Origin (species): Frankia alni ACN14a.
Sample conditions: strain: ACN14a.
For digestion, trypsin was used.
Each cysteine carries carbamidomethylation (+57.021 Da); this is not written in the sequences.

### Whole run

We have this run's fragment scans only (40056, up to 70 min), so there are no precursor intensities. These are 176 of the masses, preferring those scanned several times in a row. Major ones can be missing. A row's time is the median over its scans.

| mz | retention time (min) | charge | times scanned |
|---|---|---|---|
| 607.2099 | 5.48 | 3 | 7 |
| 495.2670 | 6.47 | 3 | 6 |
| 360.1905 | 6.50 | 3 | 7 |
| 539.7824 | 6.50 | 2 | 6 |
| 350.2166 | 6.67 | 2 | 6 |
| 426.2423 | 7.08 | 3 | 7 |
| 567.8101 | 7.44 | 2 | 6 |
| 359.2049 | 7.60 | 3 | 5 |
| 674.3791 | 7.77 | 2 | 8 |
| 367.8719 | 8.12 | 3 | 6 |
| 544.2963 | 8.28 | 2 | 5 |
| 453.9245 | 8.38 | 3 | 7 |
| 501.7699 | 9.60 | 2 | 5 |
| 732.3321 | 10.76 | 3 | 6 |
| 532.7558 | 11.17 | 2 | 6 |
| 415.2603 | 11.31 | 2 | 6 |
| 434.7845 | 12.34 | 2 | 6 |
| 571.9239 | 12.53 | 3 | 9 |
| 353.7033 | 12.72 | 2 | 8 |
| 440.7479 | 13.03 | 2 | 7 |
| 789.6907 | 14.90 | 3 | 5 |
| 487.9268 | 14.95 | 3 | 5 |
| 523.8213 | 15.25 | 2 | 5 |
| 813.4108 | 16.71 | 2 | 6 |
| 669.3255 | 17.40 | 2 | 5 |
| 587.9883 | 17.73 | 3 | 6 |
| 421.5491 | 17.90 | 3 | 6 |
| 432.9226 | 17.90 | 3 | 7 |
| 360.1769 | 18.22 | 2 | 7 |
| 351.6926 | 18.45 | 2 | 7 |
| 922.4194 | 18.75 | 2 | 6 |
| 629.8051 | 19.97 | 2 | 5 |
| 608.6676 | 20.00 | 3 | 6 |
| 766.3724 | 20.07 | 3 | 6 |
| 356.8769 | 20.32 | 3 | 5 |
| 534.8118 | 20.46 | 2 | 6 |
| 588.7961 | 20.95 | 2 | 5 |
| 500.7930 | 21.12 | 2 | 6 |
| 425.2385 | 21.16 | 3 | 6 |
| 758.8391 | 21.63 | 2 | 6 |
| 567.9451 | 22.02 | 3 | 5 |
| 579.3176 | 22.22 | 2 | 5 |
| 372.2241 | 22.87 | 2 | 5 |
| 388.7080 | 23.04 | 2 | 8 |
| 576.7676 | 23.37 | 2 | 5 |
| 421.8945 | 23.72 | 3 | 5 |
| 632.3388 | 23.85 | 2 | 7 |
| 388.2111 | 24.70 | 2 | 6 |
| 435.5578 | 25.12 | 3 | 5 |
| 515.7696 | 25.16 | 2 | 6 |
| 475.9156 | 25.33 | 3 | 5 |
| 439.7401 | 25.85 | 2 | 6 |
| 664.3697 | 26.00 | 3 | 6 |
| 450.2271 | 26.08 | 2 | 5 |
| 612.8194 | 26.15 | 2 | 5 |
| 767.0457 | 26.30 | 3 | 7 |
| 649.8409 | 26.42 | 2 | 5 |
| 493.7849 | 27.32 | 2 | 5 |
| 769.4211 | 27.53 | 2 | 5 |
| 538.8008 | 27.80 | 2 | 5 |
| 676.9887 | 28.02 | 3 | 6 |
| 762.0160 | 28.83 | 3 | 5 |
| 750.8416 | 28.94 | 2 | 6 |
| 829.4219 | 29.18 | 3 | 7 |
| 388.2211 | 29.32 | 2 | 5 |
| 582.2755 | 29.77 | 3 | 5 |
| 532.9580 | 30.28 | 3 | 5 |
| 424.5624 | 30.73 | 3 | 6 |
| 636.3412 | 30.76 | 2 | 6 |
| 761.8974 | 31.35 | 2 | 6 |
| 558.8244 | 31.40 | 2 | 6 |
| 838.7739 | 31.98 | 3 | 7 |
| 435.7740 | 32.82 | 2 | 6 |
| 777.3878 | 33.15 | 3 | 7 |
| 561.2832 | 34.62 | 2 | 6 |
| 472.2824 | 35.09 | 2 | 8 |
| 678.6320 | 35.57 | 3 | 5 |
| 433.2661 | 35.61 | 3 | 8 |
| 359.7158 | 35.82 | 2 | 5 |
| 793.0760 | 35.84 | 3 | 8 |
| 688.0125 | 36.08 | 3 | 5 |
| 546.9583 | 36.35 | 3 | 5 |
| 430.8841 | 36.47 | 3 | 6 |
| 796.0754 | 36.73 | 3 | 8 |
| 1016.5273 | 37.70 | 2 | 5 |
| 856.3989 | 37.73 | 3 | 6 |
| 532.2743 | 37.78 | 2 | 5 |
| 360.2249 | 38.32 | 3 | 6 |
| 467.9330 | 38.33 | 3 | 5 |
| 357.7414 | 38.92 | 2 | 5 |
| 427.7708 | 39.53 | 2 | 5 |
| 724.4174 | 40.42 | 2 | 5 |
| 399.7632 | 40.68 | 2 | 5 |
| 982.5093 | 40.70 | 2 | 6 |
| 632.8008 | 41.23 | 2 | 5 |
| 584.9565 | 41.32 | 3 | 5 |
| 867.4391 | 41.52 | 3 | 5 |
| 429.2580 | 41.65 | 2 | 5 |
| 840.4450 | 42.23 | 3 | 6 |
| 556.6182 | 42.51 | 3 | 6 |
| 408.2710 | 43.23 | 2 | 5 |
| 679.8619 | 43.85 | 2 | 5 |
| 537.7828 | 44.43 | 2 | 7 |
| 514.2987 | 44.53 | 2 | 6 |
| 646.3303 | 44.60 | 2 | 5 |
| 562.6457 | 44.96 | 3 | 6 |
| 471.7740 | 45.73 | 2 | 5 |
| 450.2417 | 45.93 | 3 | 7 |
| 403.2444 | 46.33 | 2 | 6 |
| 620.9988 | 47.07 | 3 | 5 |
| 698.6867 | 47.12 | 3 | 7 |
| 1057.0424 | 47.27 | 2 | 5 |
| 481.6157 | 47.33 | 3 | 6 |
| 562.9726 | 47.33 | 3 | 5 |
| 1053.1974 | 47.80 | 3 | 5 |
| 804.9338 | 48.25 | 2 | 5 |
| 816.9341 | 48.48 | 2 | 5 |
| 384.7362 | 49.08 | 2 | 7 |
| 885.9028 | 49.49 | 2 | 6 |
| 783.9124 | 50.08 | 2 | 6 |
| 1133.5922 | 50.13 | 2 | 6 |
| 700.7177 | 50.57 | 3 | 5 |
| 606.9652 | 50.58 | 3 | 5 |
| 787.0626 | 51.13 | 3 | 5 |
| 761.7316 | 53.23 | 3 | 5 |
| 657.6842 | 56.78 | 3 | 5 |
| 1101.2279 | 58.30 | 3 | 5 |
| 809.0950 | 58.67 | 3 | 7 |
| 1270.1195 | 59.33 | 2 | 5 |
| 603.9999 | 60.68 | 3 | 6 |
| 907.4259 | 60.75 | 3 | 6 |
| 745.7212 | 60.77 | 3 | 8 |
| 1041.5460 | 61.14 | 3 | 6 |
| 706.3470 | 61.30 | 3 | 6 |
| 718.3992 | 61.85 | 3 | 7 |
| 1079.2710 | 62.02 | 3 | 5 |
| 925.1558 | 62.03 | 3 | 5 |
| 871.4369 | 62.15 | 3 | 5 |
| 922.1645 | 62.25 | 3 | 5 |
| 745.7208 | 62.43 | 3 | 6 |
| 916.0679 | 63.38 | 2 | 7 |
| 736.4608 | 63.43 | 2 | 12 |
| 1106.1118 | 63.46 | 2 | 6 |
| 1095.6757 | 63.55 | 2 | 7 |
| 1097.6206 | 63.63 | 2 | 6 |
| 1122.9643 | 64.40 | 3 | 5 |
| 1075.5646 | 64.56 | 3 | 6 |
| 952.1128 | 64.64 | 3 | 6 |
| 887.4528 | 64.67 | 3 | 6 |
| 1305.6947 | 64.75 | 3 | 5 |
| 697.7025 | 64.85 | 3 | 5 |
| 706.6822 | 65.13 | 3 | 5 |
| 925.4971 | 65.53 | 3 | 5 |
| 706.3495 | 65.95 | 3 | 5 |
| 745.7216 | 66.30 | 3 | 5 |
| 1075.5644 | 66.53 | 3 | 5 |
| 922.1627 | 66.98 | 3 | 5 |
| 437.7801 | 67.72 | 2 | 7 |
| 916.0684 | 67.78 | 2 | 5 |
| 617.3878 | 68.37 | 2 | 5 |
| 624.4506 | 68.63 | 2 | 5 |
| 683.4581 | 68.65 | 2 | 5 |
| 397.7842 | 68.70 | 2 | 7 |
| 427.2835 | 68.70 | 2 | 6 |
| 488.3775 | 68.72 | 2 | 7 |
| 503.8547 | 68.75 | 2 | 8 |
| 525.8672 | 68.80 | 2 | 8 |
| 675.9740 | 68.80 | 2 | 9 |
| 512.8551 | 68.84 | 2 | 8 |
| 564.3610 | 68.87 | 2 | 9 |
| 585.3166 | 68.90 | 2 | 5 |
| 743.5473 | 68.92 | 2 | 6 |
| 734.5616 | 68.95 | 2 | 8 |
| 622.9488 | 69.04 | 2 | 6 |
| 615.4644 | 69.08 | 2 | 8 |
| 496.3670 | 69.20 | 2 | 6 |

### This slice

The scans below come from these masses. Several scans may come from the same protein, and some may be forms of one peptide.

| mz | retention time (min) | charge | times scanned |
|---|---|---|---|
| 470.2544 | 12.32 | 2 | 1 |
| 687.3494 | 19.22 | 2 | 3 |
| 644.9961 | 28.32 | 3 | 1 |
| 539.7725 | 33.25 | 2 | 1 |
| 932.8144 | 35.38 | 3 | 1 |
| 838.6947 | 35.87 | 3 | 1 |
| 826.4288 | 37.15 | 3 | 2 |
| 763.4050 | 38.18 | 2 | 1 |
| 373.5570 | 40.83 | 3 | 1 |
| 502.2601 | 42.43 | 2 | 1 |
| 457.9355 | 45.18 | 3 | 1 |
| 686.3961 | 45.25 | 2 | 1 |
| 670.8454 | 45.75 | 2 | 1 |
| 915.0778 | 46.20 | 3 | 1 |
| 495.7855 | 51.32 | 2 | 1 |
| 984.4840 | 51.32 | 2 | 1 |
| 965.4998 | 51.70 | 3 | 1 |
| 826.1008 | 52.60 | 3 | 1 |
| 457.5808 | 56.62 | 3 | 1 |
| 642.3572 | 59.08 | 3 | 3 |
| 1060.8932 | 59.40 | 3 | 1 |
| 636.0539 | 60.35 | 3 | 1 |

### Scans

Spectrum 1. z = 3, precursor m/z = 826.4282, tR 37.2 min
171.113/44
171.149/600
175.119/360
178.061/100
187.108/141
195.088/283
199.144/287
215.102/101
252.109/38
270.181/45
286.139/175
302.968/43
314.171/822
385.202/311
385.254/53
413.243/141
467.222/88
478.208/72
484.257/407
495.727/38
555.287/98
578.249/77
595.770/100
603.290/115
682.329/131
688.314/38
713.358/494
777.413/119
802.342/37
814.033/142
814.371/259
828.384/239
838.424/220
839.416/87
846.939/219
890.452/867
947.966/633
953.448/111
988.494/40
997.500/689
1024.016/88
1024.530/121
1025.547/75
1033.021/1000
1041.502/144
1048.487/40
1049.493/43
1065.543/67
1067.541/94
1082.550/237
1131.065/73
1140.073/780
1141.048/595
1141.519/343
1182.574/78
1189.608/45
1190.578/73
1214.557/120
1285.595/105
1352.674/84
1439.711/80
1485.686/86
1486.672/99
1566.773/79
Best match: VVDVAVDSPRPTTVGGVDGTAPPDR (99%)
From: Nicotinate-nucleotide--dimethylbenzimidazole phosphoribosyltransferase (cobT, Q0RFG3)
Labelled peaks: 175.119 [y1 +R]; 484.257 [y4 +PPD]; 555.287 [y5 +A]; 713.358 [y7 +GT]; 828.384 [y8 +D]; 1041.502 [y11 +GGV]; 1439.711 [y15]; 846.939 [y17++ +PR]; 890.452 [y18++ +S]; 947.966 [y19++ +D]; 1033.021 [y21++ +AV]; 1082.550 [y22++ +V]; 1140.073 [y23++ +D]; 1189.608 [y24++ +V]; 199.144 [b2 +VV]; 314.171 [b3 +D]; 413.243 [b4 +V]; 467.222 [y4-NH3]; 838.424 [y17-NH3++]; 1024.016 [y21-H2O++]; 1131.065 [y23-H2O++]; 171.149 [a2]; 171.113 [int(VA)]; 187.108 [int(VD-CO)]; 215.102 [int(VD)]; 270.181 [int(VAV)]; 286.139 [int(DVA)]

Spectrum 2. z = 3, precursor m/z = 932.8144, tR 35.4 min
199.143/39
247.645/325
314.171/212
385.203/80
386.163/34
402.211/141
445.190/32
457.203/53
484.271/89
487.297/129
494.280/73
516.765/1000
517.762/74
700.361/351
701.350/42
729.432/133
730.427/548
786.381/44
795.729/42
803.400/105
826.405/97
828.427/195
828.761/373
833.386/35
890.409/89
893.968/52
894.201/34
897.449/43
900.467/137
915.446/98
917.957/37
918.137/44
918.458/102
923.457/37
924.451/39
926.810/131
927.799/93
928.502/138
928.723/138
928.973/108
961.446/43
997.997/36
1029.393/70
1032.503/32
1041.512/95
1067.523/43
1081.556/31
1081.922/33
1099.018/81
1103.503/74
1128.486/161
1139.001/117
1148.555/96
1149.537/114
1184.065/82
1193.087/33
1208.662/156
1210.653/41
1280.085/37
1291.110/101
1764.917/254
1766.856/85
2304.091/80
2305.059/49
Against scan 1, this peptide measures about 319.16 Da heavier. Recurring here: that scan's b2 and b3. Shifted by that mass: that scan's y1 to 494.280 (y3 here), y4 to 803.400 (y6 here), y7 to 1032.503 (y9 here).
Best match: VVDVAVDSPRPTTVGGVDGTAPPDRYR (60%)
From: Nicotinate-nucleotide--dimethylbenzimidazole phosphoribosyltransferase (cobT, Q0RFG3), if the peptide is right
Labelled peaks: 494.280 [y3 +RYR]; 247.645 [y3++]; 803.400 [y6 +PPD]; 402.211 [y6++]; 1032.503 [y9 +GTA]; 516.765 [y9++]; 828.427 [y24+++]; 199.143 [b2 +VV]; 314.171 [b3 +D]; 484.271 [b5 +VA]; 1764.917 [b18]; 786.381 [y6-NH3]; 997.997 [y19-NH3++]; 1041.512 [y20-NH3++]; 1099.018 [y21-NH3++]; 1148.555 [y22-NH3++]; 1184.065 [y23-NH3++]; 1291.110 [y25-NH3++]; 926.810 [precursor-H2O+++]; 828.761 [y24+++ M+1]

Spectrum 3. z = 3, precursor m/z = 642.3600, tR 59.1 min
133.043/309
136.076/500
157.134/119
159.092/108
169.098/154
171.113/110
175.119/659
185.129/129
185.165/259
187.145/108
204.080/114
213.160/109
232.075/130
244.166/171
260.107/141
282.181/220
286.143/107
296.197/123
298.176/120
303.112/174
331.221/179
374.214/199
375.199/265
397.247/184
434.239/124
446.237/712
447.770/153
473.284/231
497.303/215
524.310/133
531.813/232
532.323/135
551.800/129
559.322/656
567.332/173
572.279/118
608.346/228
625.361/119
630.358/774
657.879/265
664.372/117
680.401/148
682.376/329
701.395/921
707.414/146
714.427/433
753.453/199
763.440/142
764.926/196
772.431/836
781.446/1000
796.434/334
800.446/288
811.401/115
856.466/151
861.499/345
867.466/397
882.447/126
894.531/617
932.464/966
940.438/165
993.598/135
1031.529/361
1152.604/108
Best match: TPVVLDGVIVCAAALAAER (90%)
From: Nicotinate-nucleotide--dimethylbenzimidazole phosphoribosyltransferase (cobT, Q0RFG3)
Labelled peaks: 175.119 [y1 +R]; 375.199 [y3 +AE]; 446.237 [y4 +A]; 559.322 [y5 +L]; 630.358 [y6 +A]; 701.395 [y7 +A]; 772.431 [y8 +A]; 932.464 [y9 +C]; 1031.529 [y10 +V]; 298.176 [b3 +TPV]; 397.247 [b4 +V]; 625.361 [b6 +LD]; 682.376 [b7 +G]; 781.446 [b8 +V]; 894.531 [b9 +I]; 993.598 [b10 +V]; 664.372 [b7-H2O]; 763.440 [b8-H2O]; 171.113 [a2]; 753.453 [a8]; 185.165 [int(VL-CO)]; 204.080 [int(CA-CO)]; 213.160 [int(VL)]; 232.075 [int(CA)]; 260.107 [int(VC)]; 286.143 [int(LDG)]; 296.197 [int(PVV)]; 303.112 [int(CAA)]; 524.310 [int(PVVLD)]; 133.043 [imm(C(cam))]
Apparently also in the isolation window: LAGMQAVQTYFAGLVAQR, charge 3, m/z 642.01; its peaks: 185.129 [b2]; 374.214 [y3]; 473.284 [y4]; 714.427 [y7]; 861.499 [y8]

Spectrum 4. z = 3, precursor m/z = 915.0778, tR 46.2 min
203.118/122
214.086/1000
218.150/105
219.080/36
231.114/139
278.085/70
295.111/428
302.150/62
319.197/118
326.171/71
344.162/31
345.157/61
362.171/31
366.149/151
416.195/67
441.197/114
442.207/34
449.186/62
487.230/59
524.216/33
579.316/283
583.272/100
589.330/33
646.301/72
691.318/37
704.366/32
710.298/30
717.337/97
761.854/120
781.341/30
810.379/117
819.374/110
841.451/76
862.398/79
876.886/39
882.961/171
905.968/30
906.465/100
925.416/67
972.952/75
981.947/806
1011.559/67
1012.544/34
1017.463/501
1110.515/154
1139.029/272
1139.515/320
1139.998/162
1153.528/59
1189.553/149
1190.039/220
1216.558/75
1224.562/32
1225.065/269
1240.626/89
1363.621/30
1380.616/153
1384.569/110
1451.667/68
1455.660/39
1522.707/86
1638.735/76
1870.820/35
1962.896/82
Best match: unidentified

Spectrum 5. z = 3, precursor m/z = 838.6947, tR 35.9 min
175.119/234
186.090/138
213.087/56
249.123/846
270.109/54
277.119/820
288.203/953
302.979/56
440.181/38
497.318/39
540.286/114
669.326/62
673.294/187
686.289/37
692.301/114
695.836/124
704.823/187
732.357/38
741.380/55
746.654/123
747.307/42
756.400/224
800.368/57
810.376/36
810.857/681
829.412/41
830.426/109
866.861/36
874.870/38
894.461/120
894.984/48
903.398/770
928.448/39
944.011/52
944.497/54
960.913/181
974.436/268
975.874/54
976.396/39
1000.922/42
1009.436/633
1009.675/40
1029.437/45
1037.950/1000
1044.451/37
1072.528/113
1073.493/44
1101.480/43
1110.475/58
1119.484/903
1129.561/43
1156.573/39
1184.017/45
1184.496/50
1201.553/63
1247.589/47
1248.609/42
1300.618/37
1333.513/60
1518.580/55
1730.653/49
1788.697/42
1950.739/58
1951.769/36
Best match: FEYGPDGQPDRYDSSMEHDLR (99%)
From: Thioredoxin domain-containing protein (FRAAL5494, Q0REI3)
Labelled peaks: 175.119 [y1 +R]; 288.203 [y2 +L]; 540.286 [y4 +HD]; 669.326 [y5 +E]; 800.368 [y6 +M]; 974.436 [y8 +SS]; 704.823 [y11++ +RYD]; 810.857 [y13++ +PD]; 903.398 [y15++ +GQ]; 960.913 [y16++ +D]; 1009.436 [y17++ +P]; 1037.950 [y18++ +G]; 692.301 [y18+++]; 1119.484 [y19++ +Y]; 746.654 [y19+++]; 1184.017 [y20++ +E]; 277.119 [b2 +FE]; 440.181 [b3 +Y]; 1000.922 [y17-NH3++]; 1029.437 [y18-NH3++]; 1110.475 [y19-H2O++]; 249.123 [a2]; 213.087 [int(PD)]; 270.109 [int(GPD)]

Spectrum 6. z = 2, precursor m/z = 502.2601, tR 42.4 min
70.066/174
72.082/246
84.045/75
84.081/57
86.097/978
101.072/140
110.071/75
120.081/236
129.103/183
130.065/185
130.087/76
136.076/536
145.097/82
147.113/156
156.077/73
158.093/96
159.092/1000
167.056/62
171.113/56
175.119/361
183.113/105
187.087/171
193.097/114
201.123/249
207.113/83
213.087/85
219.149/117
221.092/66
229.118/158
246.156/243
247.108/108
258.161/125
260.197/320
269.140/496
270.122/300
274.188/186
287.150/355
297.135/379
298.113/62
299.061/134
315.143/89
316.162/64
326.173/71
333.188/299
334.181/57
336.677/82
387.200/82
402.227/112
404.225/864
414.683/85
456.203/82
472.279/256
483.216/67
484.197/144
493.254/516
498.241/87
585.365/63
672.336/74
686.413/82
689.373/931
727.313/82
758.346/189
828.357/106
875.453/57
Best match: QWWVAGTR (99%)
From: Nicotinate-nucleotide--dimethylbenzimidazole phosphoribosyltransferase (cobT, Q0RFG3)
Labelled peaks: 175.119 [y1 +R]; 333.188 [y3 +GT]; 404.225 [y4 +A]; 689.373 [y6 +WV]; 875.453 [y7 +W]; 315.143 [b2 +QW]; 158.093 [y1-NH3]; 316.162 [y3-NH3]; 387.200 [y4-NH3]; 336.677 [y6-NH3++]; 297.135 [b2-H2O]; 483.216 [b3-H2O]; 484.197 [b3-NH3]; 101.072 [a1]; 287.150 [a2]; 493.254 [precursor-H2O++]; 171.113 [int(VA)]; 72.082 [imm(V)]; 84.045 [imm(Q-NH3)]; 159.092 [imm(W)]

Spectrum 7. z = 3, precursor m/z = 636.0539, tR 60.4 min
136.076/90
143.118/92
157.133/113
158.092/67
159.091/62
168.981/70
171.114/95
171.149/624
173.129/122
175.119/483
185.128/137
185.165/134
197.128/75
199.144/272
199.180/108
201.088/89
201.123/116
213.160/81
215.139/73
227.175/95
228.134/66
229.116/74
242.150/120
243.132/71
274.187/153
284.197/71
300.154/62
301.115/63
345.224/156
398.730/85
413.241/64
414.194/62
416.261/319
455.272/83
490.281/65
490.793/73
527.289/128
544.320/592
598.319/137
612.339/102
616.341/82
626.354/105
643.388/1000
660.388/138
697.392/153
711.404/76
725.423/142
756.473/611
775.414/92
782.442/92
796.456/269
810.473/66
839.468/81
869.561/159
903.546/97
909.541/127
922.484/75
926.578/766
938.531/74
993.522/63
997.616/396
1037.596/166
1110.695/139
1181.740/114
Best match: VVGGADLLALAGLLVQAAVR (99%)
From: Nicotinate-nucleotide--dimethylbenzimidazole phosphoribosyltransferase (cobT, Q0RFG3)
Labelled peaks: 175.119 [y1 +R]; 274.187 [y2 +V]; 345.224 [y3 +A]; 416.261 [y4 +A]; 544.320 [y5 +Q]; 643.388 [y6 +V]; 756.473 [y7 +L]; 869.561 [y8 +L]; 926.578 [y9 +G]; 997.616 [y10 +A]; 1110.695 [y11 +L]; 1181.740 [y12 +A]; 199.144 [b2 +VV]; 612.339 [b7]; 725.423 [b8 +L]; 796.456 [b9 +A]; 909.541 [b10 +L]; 1037.596 [b12 +AG]; 158.092 [y1-NH3]; 527.289 [y5-NH3]; 490.793 [y10-NH3++]; 171.149 [a2]; 143.118 [int(GL-CO)]; 157.133 [int(LA-CO)]; 171.114 [int(GL)]; 185.128 [int(LA)]; 185.165 [int(LV-CO)]; 199.180 [int(LL-CO)]; 201.123 [int(DL-CO)]; 213.160 [int(LV)]; 227.175 [int(LL)]; 228.134 [int(VQ)]; 229.116 [int(DL)]; 242.150 [int(LAG)]; 284.197 [int(GLL)]; 300.154 [int(ADL)]; 301.115 [int(GGAD)]; 413.241 [int(ADLL)]

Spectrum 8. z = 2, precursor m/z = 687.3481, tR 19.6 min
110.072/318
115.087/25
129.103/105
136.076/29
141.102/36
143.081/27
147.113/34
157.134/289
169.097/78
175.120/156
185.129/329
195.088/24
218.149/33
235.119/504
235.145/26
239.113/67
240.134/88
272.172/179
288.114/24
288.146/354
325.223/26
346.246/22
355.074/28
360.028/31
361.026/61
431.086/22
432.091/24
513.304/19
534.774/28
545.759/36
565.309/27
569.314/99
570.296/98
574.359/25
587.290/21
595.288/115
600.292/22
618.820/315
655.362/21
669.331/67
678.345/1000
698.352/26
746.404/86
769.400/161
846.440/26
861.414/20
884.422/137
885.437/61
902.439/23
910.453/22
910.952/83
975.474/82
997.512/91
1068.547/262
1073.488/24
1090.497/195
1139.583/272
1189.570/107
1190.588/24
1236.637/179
Best match: HPAAIDAEHSLGR (99%)
From: Thioredoxin domain-containing protein (FRAAL5494, Q0REI3)
Labelled peaks: 175.120 [y1 +R]; 569.314 [y5]; 698.352 [y6 +E]; 769.400 [y7 +A]; 884.422 [y8 +D]; 997.512 [y9 +I]; 1068.547 [y10 +A]; 534.774 [y10++]; 1139.583 [y11 +A]; 570.296 [y11++]; 1236.637 [y12 +P]; 618.820 [y12++]; 235.119 [b2 +HP]; 600.292 [b12++]; 288.146 [b3-H2O]; 587.290 [b6-H2O]; 678.345 [precursor-H2O++]; 115.087 [int(AA-CO)]; 141.102 [int(PA-CO)]; 143.081 [int(AA)]; 169.097 [int(PA)]; 240.134 [int(PAA)]; 110.072 [imm(H)]
Apparently also in the isolation window: ALVDNDGDVEKAK, charge 2, m/z 687.35; its peaks: 147.113 [y1]; 185.129 [b2]; 218.149 [y2]; 346.246 [y3]; 574.359 [y5]; 746.404 [y7]; 975.474 [y9]; 1090.497 [y10]; 1189.570 [y11]

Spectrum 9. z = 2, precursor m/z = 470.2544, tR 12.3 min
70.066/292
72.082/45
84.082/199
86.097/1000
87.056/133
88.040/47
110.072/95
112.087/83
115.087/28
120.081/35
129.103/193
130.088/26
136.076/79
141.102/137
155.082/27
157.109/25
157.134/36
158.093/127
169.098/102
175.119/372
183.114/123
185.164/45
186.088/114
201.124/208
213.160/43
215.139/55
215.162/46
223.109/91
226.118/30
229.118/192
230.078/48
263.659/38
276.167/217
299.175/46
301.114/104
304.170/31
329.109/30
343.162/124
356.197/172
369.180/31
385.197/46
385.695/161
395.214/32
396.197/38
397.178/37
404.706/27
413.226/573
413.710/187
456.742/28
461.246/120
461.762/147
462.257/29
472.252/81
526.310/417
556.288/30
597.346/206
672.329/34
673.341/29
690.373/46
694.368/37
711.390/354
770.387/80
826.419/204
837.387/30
Best match: LDNAIHTR (99%)
From: histidine kinase (FRAAL0652, Q0RSX8)
Labelled peaks: 175.119 [y1 +R]; 276.167 [y2 +T]; 413.226 [y3 +H]; 526.310 [y4 +I]; 263.659 [y4++]; 597.346 [y5 +A]; 299.175 [y5++]; 711.390 [y6 +N]; 356.197 [y6++]; 826.419 [y7 +D]; 413.710 [y7++]; 229.118 [b2 +LD]; 343.162 [b3 +N]; 157.109 [y1-H2O]; 158.093 [y1-NH3]; 395.214 [y3-H2O]; 396.197 [y3-NH3]; 694.368 [y6-NH3]; 404.706 [y7-H2O++]; 201.124 [a2]; 461.246 [precursor-H2O++]; 186.088 [int(NA)]; 230.078 [int(DN)]; 301.114 [int(DNA)]; 86.097 [imm(L/I)]; 87.056 [imm(N)]; 88.040 [imm(D)]; 110.072 [imm(H)]; 112.087 [imm(R-NH3)]

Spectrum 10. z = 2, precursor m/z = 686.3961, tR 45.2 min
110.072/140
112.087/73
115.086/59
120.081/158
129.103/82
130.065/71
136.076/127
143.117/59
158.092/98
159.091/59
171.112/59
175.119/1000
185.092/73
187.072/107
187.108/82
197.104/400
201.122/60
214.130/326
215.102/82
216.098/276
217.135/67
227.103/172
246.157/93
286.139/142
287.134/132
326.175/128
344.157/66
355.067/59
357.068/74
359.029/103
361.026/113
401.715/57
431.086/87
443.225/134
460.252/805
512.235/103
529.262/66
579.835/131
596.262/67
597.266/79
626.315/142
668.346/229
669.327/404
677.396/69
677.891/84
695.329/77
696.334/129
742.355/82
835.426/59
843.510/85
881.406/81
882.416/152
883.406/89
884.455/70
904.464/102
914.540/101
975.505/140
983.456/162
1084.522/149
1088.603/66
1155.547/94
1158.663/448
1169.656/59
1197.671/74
Best match: GRPFAGNALSLLR (90%)
From: Nicotinate-nucleotide--dimethylbenzimidazole phosphoribosyltransferase (cobT, Q0RFG3)
Labelled peaks: 175.119 [y1 +R]; 843.510 [y8]; 914.540 [y9 +A]; 1158.663 [y11 +PF]; 579.835 [y11++]; 214.130 [b2 +GR]; 1197.671 [b12]; 158.092 [y1-NH3]; 197.104 [b2-NH3]; 677.396 [precursor-H2O++]; 112.087 [imm(R-NH3)]; 120.081 [imm(F)]
Apparently also in the isolation window: TNATTWVNCFR, charge 2, m/z 685.32; its peaks: 216.098 [b2]; 287.134 [b3]; 596.262 [y4]; 695.329 [y5]; 881.406 [y6]

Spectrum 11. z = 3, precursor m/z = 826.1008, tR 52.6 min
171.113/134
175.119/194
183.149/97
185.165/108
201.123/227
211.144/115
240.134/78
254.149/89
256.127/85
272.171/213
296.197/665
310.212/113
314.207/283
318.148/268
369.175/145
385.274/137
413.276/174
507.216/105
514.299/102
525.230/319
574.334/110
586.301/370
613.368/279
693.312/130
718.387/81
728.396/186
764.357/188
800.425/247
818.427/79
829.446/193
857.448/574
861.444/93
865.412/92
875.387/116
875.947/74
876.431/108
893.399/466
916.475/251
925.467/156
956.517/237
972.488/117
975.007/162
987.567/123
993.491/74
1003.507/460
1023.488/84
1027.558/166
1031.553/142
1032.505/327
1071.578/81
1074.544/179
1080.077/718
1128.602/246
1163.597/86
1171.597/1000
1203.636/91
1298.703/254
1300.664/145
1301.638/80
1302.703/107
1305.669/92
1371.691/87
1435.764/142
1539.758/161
Best match: LGM[Oxidation]PLVVDAEHGLTAVGPEAAVTGR (99%)
From: Thioredoxin domain-containing protein (FRAAL5494, Q0REI3)
Labelled peaks: 175.119 [y1 +R]; 574.334 [y6]; 800.425 [y8 +PE]; 857.448 [y9 +G]; 956.517 [y10 +V]; 1027.558 [y11 +A]; 1128.602 [y12 +T]; 1298.703 [y14 +GL]; 1435.764 [y15 +H]; 718.387 [y15++]; 818.427 [y17++ +AE]; 875.947 [y18++ +D]; 925.467 [y19++ +V]; 975.007 [y20++ +V]; 1031.553 [y21++ +L]; 1080.077 [y22++ +P]; 171.113 [b2 +LG]; 318.148 [b3 +M[Oxidation]]; 916.475 [y19-H2O++]; 254.149 [b3-CH4SO]; 310.212 [int(PLV)]; 369.175 [int(PEAA)]

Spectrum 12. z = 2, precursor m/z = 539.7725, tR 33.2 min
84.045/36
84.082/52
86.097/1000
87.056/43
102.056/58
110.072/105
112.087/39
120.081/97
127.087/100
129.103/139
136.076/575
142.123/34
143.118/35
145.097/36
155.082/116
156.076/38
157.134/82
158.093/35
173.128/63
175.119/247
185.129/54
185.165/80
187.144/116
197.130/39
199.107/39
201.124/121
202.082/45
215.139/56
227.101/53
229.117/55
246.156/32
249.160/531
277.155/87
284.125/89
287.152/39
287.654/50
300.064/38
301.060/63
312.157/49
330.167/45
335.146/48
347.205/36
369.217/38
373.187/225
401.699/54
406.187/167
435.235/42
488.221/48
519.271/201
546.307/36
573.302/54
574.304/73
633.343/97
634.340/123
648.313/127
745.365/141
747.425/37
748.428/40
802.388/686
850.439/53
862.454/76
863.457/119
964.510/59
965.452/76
Best match: LHWVHCAR (35%)
From: Transposase (FRAAL4666, Q0RGS8), if the peptide is right
Labelled peaks: 175.119 [y1 +R]; 246.156 [y2 +A]; 406.187 [y3 +C]; 965.452 [y7]; 158.093 [y1-NH3]; 86.097 [imm(L/I)]; 110.072 [imm(H)]; 112.087 [imm(R-NH3)]

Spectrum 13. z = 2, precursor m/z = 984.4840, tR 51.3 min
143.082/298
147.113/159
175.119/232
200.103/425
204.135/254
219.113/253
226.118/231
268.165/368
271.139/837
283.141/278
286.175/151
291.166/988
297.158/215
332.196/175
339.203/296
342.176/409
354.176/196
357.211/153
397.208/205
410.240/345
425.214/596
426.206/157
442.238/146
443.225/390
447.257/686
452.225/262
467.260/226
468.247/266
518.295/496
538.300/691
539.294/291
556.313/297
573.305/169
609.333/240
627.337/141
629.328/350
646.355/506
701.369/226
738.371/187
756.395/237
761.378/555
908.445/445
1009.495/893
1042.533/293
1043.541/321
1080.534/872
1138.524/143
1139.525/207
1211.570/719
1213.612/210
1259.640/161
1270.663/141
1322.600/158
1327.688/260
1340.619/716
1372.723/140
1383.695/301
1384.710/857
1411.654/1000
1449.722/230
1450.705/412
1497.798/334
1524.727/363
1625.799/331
Best match: AAQATLAEMATFDQAGVSGK with an M+1 precursor (99%)
From: Nicotinate-nucleotide--dimethylbenzimidazole phosphoribosyltransferase (cobT, Q0RFG3)
Labelled peaks: 147.113 [y1 +K]; 204.135 [y2 +G]; 291.166 [y3 +S]; 447.257 [y5 +GV]; 518.295 [y6 +A]; 646.355 [y7 +Q]; 761.378 [y8 +D]; 908.445 [y9 +F]; 1009.495 [y10 +T]; 1080.534 [y11 +A]; 1211.570 [y12 +M]; 1340.619 [y13 +E]; 1411.654 [y14 +A]; 1524.727 [y15 +L]; 1625.799 [y16 +T]; 143.082 [b2 +AA]; 271.139 [b3 +Q]; 342.176 [b4 +A]; 443.225 [b5 +T]; 556.313 [b6 +L]; 627.337 [b7 +A]; 756.395 [b8 +E]; 629.328 [y7-NH3]; 1322.600 [y13-H2O]; 425.214 [b5-H2O]; 426.206 [b5-NH3]; 538.300 [b6-H2O]; 609.333 [b7-H2O]; 738.371 [b8-H2O]; 200.103 [int(AQ)]; 268.165 [int(ATL-H2O)]; 286.175 [int(ATL)]; 357.211 [int(ATLA)]

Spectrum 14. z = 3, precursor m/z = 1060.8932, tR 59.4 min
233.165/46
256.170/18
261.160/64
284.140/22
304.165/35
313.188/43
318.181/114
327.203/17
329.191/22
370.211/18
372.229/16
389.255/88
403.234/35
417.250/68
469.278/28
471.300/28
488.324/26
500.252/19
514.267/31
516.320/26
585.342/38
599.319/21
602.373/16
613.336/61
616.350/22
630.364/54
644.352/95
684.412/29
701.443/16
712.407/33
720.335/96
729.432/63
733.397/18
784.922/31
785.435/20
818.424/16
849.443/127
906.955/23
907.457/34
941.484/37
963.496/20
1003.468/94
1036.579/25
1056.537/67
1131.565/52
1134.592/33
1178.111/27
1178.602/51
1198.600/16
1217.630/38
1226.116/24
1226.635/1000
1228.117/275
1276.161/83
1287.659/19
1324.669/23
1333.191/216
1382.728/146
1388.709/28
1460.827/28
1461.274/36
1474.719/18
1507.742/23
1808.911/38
Best match: LFGVVNVPSGVWIDEAGMIVRPAEPAFPGR (99%)
From: Thioredoxin domain-containing protein (FRAAL5494, Q0REI3)
Labelled peaks: 329.191 [y3 +PGR]; 644.352 [y6 +PAF]; 941.484 [y9 +PAE]; 784.922 [y15++]; 849.443 [y16++ +E]; 906.955 [y17++ +D]; 963.496 [y18++ +I]; 1056.537 [y19++ +W]; 1134.592 [y21++ +GV]; 1178.111 [y22++ +S]; 1226.635 [y23++ +P]; 1276.161 [y24++ +V]; 1333.191 [y25++ +N]; 1382.728 [y26++ +V]; 261.160 [b2 +LF]; 318.181 [b3 +G]; 417.250 [b4 +V]; 516.320 [b5 +V]; 630.364 [b6 +N]; 729.432 [b7 +V]; 1217.630 [y23-H2O++]; 1324.669 [y25-NH3++]; 613.336 [b6-NH3]; 712.407 [b7-NH3]; 233.165 [a2]; 389.255 [a4]; 488.324 [a5]; 304.165 [int(FGV)]; 313.188 [int(VVN)]; 370.211 [int(GVVN)]; 403.234 [int(FGVV)]; 514.267 [int(VWID)]; 907.457 [y17++ M+1]

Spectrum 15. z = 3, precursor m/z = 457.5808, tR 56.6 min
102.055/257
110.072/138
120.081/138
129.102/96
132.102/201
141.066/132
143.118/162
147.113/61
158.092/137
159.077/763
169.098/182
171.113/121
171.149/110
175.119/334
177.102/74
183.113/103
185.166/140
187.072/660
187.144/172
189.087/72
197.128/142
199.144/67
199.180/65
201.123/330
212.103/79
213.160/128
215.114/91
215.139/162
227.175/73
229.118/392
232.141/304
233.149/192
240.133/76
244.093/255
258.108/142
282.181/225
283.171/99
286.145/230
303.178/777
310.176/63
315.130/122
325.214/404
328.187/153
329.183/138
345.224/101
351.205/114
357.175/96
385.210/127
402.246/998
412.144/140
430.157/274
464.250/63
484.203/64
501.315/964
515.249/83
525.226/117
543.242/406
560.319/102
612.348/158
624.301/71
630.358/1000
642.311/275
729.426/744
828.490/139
Best match: DAAGDLVVEVVAGR (99%)
From: Thioredoxin domain-containing protein (FRAAL5494, Q0REI3)
Labelled peaks: 175.119 [y1 +R]; 232.141 [y2 +G]; 303.178 [y3 +A]; 402.246 [y4 +V]; 501.315 [y5 +V]; 630.358 [y6 +E]; 729.426 [y7 +V]; 828.490 [y8 +V]; 187.072 [b2 +DA]; 258.108 [b3 +A]; 315.130 [b4 +G]; 430.157 [b5 +D]; 543.242 [b6 +L]; 642.311 [b7 +V]; 158.092 [y1-NH3]; 215.114 [y2-NH3]; 612.348 [y6-H2O]; 412.144 [b5-H2O]; 525.226 [b6-H2O]; 624.301 [b7-H2O]; 159.077 [a2]; 515.249 [a6]; 143.118 [int(VA-CO)]; 171.113 [int(VA)]; 171.149 [int(VV-CO)]; 185.166 [int(LV-CO)]; 199.144 [int(VV)]; 201.123 [int(DL-CO)]; 213.160 [int(LV)]; 229.118 [int(DL)]; 244.093 [int(AGD)]; 328.187 [int(DLV)]; 357.175 [int(AGDL)]; 385.210 [int(GDLV)]; 102.055 [imm(E)]

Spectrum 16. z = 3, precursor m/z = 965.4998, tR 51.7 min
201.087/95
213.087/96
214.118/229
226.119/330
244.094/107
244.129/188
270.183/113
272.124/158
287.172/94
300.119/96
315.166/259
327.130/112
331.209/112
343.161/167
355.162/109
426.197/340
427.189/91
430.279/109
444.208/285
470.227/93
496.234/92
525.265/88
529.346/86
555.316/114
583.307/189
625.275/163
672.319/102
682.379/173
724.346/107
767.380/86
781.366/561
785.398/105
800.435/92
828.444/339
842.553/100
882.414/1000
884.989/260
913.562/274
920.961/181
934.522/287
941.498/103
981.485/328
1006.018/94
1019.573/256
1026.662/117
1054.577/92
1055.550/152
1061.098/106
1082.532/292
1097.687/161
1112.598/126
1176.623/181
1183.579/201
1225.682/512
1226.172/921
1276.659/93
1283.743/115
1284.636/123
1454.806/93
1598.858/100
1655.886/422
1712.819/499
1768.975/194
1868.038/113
Best match: none found

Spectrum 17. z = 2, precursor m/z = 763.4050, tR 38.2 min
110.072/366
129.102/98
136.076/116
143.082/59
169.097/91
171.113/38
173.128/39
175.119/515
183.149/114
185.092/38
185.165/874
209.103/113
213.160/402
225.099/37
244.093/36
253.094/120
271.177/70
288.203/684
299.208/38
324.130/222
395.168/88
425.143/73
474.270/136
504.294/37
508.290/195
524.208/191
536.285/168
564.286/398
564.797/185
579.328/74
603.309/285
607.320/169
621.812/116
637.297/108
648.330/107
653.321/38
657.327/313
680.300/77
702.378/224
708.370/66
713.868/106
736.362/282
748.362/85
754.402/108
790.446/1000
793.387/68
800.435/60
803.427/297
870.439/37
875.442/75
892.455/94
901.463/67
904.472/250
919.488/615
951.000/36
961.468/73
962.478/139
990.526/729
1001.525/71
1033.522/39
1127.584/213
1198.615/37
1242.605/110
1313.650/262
Best match: VIADHAEPELYLR (99%)
From: Thioredoxin domain-containing protein (FRAAL5494, Q0REI3)
Labelled peaks: 175.119 [y1 +R]; 288.203 [y2 +L]; 790.446 [y6]; 919.488 [y7 +E]; 990.526 [y8 +A]; 1127.584 [y9 +H]; 1242.605 [y10 +D]; 621.812 [y10++]; 1313.650 [y11 +A]; 657.327 [y11++]; 713.868 [y12++ +I]; 213.160 [b2 +VI]; 536.285 [b5 +ADH]; 607.320 [b6 +A]; 736.362 [b7 +E]; 271.177 [y2-NH3]; 185.165 [a2]; 508.290 [a5]; 579.328 [a6]; 708.370 [a7]; 754.402 [precursor-H2O++]; 209.103 [int(HA)]; 225.099 [int(DH-CO)]; 253.094 [int(DH)]; 324.130 [int(ADH)]; 395.168 [int(ADHA)]; 110.072 [imm(H)]; 136.076 [imm(Y)]
Apparently also in the isolation window: LVDGDHVGVSCNETTVEADLR, charge 3, m/z 762.69; its peaks: 474.270 [y4]; 603.309 [y5]; 637.297 [b6]; 702.378 [y6]; 793.387 [b8]; 803.427 [y7]; 892.455 [b9]; 904.472 [y8]; 1033.522 [y9]

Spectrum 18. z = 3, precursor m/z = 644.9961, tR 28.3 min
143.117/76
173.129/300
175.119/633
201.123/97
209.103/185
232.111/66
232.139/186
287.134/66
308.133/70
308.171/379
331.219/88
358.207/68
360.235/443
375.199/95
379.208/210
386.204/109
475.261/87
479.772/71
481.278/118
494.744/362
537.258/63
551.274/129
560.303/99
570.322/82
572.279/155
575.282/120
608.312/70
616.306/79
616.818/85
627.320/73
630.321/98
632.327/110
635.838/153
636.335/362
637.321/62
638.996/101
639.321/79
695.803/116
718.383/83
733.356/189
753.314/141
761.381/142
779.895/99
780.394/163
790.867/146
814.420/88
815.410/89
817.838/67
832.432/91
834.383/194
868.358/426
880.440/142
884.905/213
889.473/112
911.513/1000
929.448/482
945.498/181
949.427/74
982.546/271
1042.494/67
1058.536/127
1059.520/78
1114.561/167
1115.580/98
Best match: SSGRIDRTDALSVAEAER (99%)
From: Nicotinate-nucleotide--dimethylbenzimidazole phosphoribosyltransferase (cobT, Q0RFG3)
Labelled peaks: 175.119 [y1 +R]; 375.199 [y3 +AE]; 575.282 [y5 +AE]; 761.381 [y7 +SV]; 945.498 [y9 +AL]; 616.306 [b6]; 494.744 [b9++ +RTD]; 1059.520 [b10 +A]; 630.321 [b12++ +LS]; 779.895 [b15++ +VAE]; 815.410 [b16++ +A]; 287.134 [y2-NH3]; 1042.494 [b10-NH3]; 638.996 [precursor-H2O+++]; 639.321 [precursor-NH3+++]; 780.394 [b15++ M+1]

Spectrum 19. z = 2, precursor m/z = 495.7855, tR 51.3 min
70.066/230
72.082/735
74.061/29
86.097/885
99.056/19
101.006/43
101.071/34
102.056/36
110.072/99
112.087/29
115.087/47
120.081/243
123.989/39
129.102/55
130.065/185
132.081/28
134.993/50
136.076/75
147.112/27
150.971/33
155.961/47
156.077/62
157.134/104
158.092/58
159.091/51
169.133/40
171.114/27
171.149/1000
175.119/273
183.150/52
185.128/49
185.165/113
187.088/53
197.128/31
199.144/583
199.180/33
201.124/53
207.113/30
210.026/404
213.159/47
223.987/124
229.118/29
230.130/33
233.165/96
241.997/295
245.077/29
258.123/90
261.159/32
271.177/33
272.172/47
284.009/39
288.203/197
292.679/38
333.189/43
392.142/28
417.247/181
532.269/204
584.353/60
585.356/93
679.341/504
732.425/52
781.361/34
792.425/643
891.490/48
Best match: VVIFDELR (99%)
From: Thioredoxin domain-containing protein (FRAAL5494, Q0REI3)
Labelled peaks: 175.119 [y1 +R]; 288.203 [y2 +L]; 417.247 [y3 +E]; 532.269 [y4 +D]; 679.341 [y5 +F]; 792.425 [y6 +I]; 891.490 [y7 +V]; 199.144 [b2 +VV]; 158.092 [y1-NH3]; 271.177 [y2-NH3]; 258.123 [y4-NH3++]; 171.149 [a2]; 185.165 [int(VI-CO)]; 213.159 [int(VI)]; 233.165 [int(IF-CO)]; 245.077 [int(DE)]; 261.159 [int(IF)]; 392.142 [int(FDE)]; 72.082 [imm(V)]; 86.097 [imm(L/I)]; 102.056 [imm(E)]; 112.087 [imm(R-NH3)]; 120.081 [imm(F)]

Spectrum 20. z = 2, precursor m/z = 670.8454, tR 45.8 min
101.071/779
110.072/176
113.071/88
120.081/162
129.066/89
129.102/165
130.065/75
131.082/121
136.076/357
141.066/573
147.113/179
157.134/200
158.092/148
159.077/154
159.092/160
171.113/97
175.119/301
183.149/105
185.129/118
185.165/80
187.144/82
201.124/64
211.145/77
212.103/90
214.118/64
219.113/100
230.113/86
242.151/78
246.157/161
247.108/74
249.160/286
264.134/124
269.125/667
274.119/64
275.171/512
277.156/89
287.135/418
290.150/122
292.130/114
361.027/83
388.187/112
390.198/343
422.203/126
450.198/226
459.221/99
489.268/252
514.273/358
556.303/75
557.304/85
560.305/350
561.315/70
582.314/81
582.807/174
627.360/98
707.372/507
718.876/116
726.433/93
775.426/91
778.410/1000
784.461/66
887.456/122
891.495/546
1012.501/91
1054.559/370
Best match: GTQYIAFAVDGAK (99%)
From: histidine kinase (FRAAL0652, Q0RSX8)
Labelled peaks: 147.113 [y1 +K]; 275.171 [y3 +GA]; 390.198 [y4 +D]; 489.268 [y5 +V]; 560.305 [y6 +A]; 707.372 [y7 +F]; 778.410 [y8 +A]; 891.495 [y9 +I]; 1054.559 [y10 +Y]; 159.077 [b2 +GT]; 287.135 [b3 +Q]; 450.198 [b4 +Y]; 129.102 [y1-H2O]; 201.124 [y2-NH3]; 582.807 [y11-H2O++]; 141.066 [b2-H2O]; 269.125 [b3-H2O]; 131.082 [a2]; 422.203 [a4]; 129.066 [int(GA)]; 157.134 [int(IA-CO)]; 171.113 [int(AV)]; 185.129 [int(IA)]; 212.103 [int(TQ-H2O)]; 219.113 [int(AF)]; 230.113 [int(TQ)]; 249.160 [int(YI-CO)]; 264.134 [int(QY-CO)]; 277.156 [int(YI)]; 290.150 [int(AFA)]; 292.130 [int(QY)]; 101.071 [imm(Q)]; 120.081 [imm(F)]; 136.076 [imm(Y)]

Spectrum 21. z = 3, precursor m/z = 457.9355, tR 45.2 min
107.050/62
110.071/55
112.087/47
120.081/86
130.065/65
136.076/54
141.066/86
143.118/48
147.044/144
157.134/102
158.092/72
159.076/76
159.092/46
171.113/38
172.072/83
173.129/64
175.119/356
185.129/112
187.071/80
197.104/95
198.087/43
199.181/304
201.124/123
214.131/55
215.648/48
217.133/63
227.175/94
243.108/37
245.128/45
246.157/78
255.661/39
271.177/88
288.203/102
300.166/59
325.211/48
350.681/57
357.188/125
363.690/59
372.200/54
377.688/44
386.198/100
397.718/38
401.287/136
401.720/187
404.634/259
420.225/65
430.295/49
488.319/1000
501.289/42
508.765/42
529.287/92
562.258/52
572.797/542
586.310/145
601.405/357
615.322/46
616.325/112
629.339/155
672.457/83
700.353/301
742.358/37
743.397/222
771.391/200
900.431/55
Best match: GRPFAGNALSLLR (99%)
From: Nicotinate-nucleotide--dimethylbenzimidazole phosphoribosyltransferase (cobT, Q0RFG3)
Labelled peaks: 175.119 [y1 +R]; 288.203 [y2 +L]; 401.287 [y3 +L]; 488.319 [y4 +S]; 601.405 [y5 +L]; 214.131 [b2 +GR]; 529.287 [b5 +PFA]; 586.310 [b6 +G]; 700.353 [b7 +N]; 350.681 [b7++]; 771.391 [b8 +A]; 386.198 [b8++]; 158.092 [y1-NH3]; 271.177 [y2-NH3]; 197.104 [b2-NH3]; 377.688 [b8-NH3++]; 743.397 [a8]; 157.134 [int(AL-CO)]; 172.072 [int(GN)]; 173.129 [int(LS-CO)]; 185.129 [int(AL)]; 199.181 [int(LL-CO)]; 201.124 [int(LS)]; 217.133 [int(PF-CO)]; 227.175 [int(LL)]; 243.108 [int(AGN)]; 245.128 [int(PF)]; 112.087 [imm(R-NH3)]; 120.081 [imm(F)]

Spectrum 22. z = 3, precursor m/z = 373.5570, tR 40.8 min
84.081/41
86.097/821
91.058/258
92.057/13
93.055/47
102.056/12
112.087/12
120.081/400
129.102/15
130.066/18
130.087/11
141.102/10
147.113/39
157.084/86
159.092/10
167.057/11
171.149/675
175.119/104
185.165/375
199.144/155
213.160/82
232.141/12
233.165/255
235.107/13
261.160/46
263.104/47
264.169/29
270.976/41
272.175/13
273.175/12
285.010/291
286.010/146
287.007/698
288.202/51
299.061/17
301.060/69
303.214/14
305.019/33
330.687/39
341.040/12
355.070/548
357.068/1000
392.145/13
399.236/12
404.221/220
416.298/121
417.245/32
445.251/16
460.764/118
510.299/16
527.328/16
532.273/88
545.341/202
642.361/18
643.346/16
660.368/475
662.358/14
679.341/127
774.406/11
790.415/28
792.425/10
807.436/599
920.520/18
Against scan 19, the neutral mass is about 128.09 Da heavier. The peaks in common include scan 19's b2. Shifted by that mass: that scan's y1 to 303.214 (y2 here), y2 to 416.298 (y3 here), y3 to 545.341 (y4 here), y4 to 660.368 (y5 here), y5 to 807.436 (y6 here).
Best match: VVIFDELRK (99%)
From: Thioredoxin domain-containing protein (FRAAL5494, Q0REI3)
Labelled peaks: 147.113 [y1 +K]; 303.214 [y2 +R]; 416.298 [y3 +L]; 545.341 [y4 +E]; 273.175 [y4++]; 660.368 [y5 +D]; 330.687 [y5++]; 807.436 [y6 +F]; 404.221 [y6++]; 920.520 [y7 +I]; 460.764 [y7++]; 510.299 [y8++ +V]; 199.144 [b2 +VV]; 129.102 [y1-H2O]; 130.087 [y1-NH3]; 527.328 [y4-H2O]; 264.169 [y4-H2O++]; 642.361 [y5-H2O]; 643.346 [y5-NH3]; 790.415 [y6-NH3]; 171.149 [a2]; 185.165 [int(VI-CO)]; 213.160 [int(VI)]; 233.165 [int(IF-CO)]; 235.107 [int(FD-CO)]; 261.160 [int(IF)]; 263.104 [int(FD)]; 392.145 [int(FDE)]; 399.236 [int(ELR)]; 84.081 [imm(K-NH3)]; 86.097 [imm(L/I)]; 102.056 [imm(E)]; 112.087 [imm(R-NH3)]; 120.081 [imm(F)]

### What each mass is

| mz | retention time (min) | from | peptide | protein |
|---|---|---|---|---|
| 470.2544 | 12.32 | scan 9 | LDNAIHTR | histidine kinase (Q0RSX8) |
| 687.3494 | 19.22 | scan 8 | HPAAIDAEHSLGR | Thioredoxin domain-containing protein (Q0REI3) |
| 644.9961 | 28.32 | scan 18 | SSGRIDRTDALSVAEAER | cobT |
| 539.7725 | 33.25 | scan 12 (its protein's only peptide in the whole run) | LHWVHCAR (only a guess) | Transposase (Q0RGS8), if the peptide is right (rests on one peptide) |
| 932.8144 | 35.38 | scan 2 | VVDVAVDSPRPTTVGGVDGTAPPDRYR (uncertain) | cobT, if the peptide is right |
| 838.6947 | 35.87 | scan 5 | FEYGPDGQPDRYDSSMEHDLR | Thioredoxin domain-containing protein (Q0REI3) |
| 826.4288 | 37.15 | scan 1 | VVDVAVDSPRPTTVGGVDGTAPPDR | cobT |
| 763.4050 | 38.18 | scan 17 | VIADHAEPELYLR | Thioredoxin domain-containing protein (Q0REI3) |
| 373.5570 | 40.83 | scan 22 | VVIFDELRK | Thioredoxin domain-containing protein (Q0REI3) |
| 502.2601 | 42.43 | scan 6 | QWWVAGTR | cobT |
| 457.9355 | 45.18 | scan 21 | GRPFAGNALSLLR | cobT |
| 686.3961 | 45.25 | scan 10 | GRPFAGNALSLLR | cobT |
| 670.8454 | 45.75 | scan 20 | GTQYIAFAVDGAK | histidine kinase (Q0RSX8) |
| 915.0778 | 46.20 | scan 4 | not assigned | - |
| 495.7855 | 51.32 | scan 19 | VVIFDELR | Thioredoxin domain-containing protein (Q0REI3) |
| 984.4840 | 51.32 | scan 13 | AAQATLAEMATFDQAGVSGK with an M+1 precursor | cobT |
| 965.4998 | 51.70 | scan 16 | not assigned | - |
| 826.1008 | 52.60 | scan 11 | LGM[Oxidation]PLVVDAEHGLTAVGPEAAVTGR | Thioredoxin domain-containing protein (Q0REI3) |
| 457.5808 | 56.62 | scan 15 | DAAGDLVVEVVAGR | Thioredoxin domain-containing protein (Q0REI3) |
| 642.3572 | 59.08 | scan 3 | TPVVLDGVIVCAAALAAER | cobT |
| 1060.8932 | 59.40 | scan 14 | LFGVVNVPSGVWIDEAGMIVRPAEPAFPGR | Thioredoxin domain-containing protein (Q0REI3) |
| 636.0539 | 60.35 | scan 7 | VVGGADLLALAGLLVQAAVR | cobT |

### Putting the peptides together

- Scans 1, 3, 6, 7, 10, 13, 18 and 21: 7 peptides of Nicotinate-nucleotide--dimethylbenzimidazole phosphoribosyltransferase (cobT, Q0RFG3). These scans cover residues 114-138, 144-161, 235-267, 269-287, 294-301 and 341-360 of its 378 residues. Scan 2 may belong here too.
- Scans 5, 8, 11, 14, 15, 17, 19 and 22: 8 peptides of Thioredoxin domain-containing protein (FRAAL5494, Q0REI3). These scans cover residues 41-79, 165-216, 256-268 and 346-366 of its 379 residues.
- Scans 9 and 20: 2 peptides of histidine kinase (FRAAL0652, Q0RSX8). These scans cover residues 30-37 and 315-327 of its 560 residues.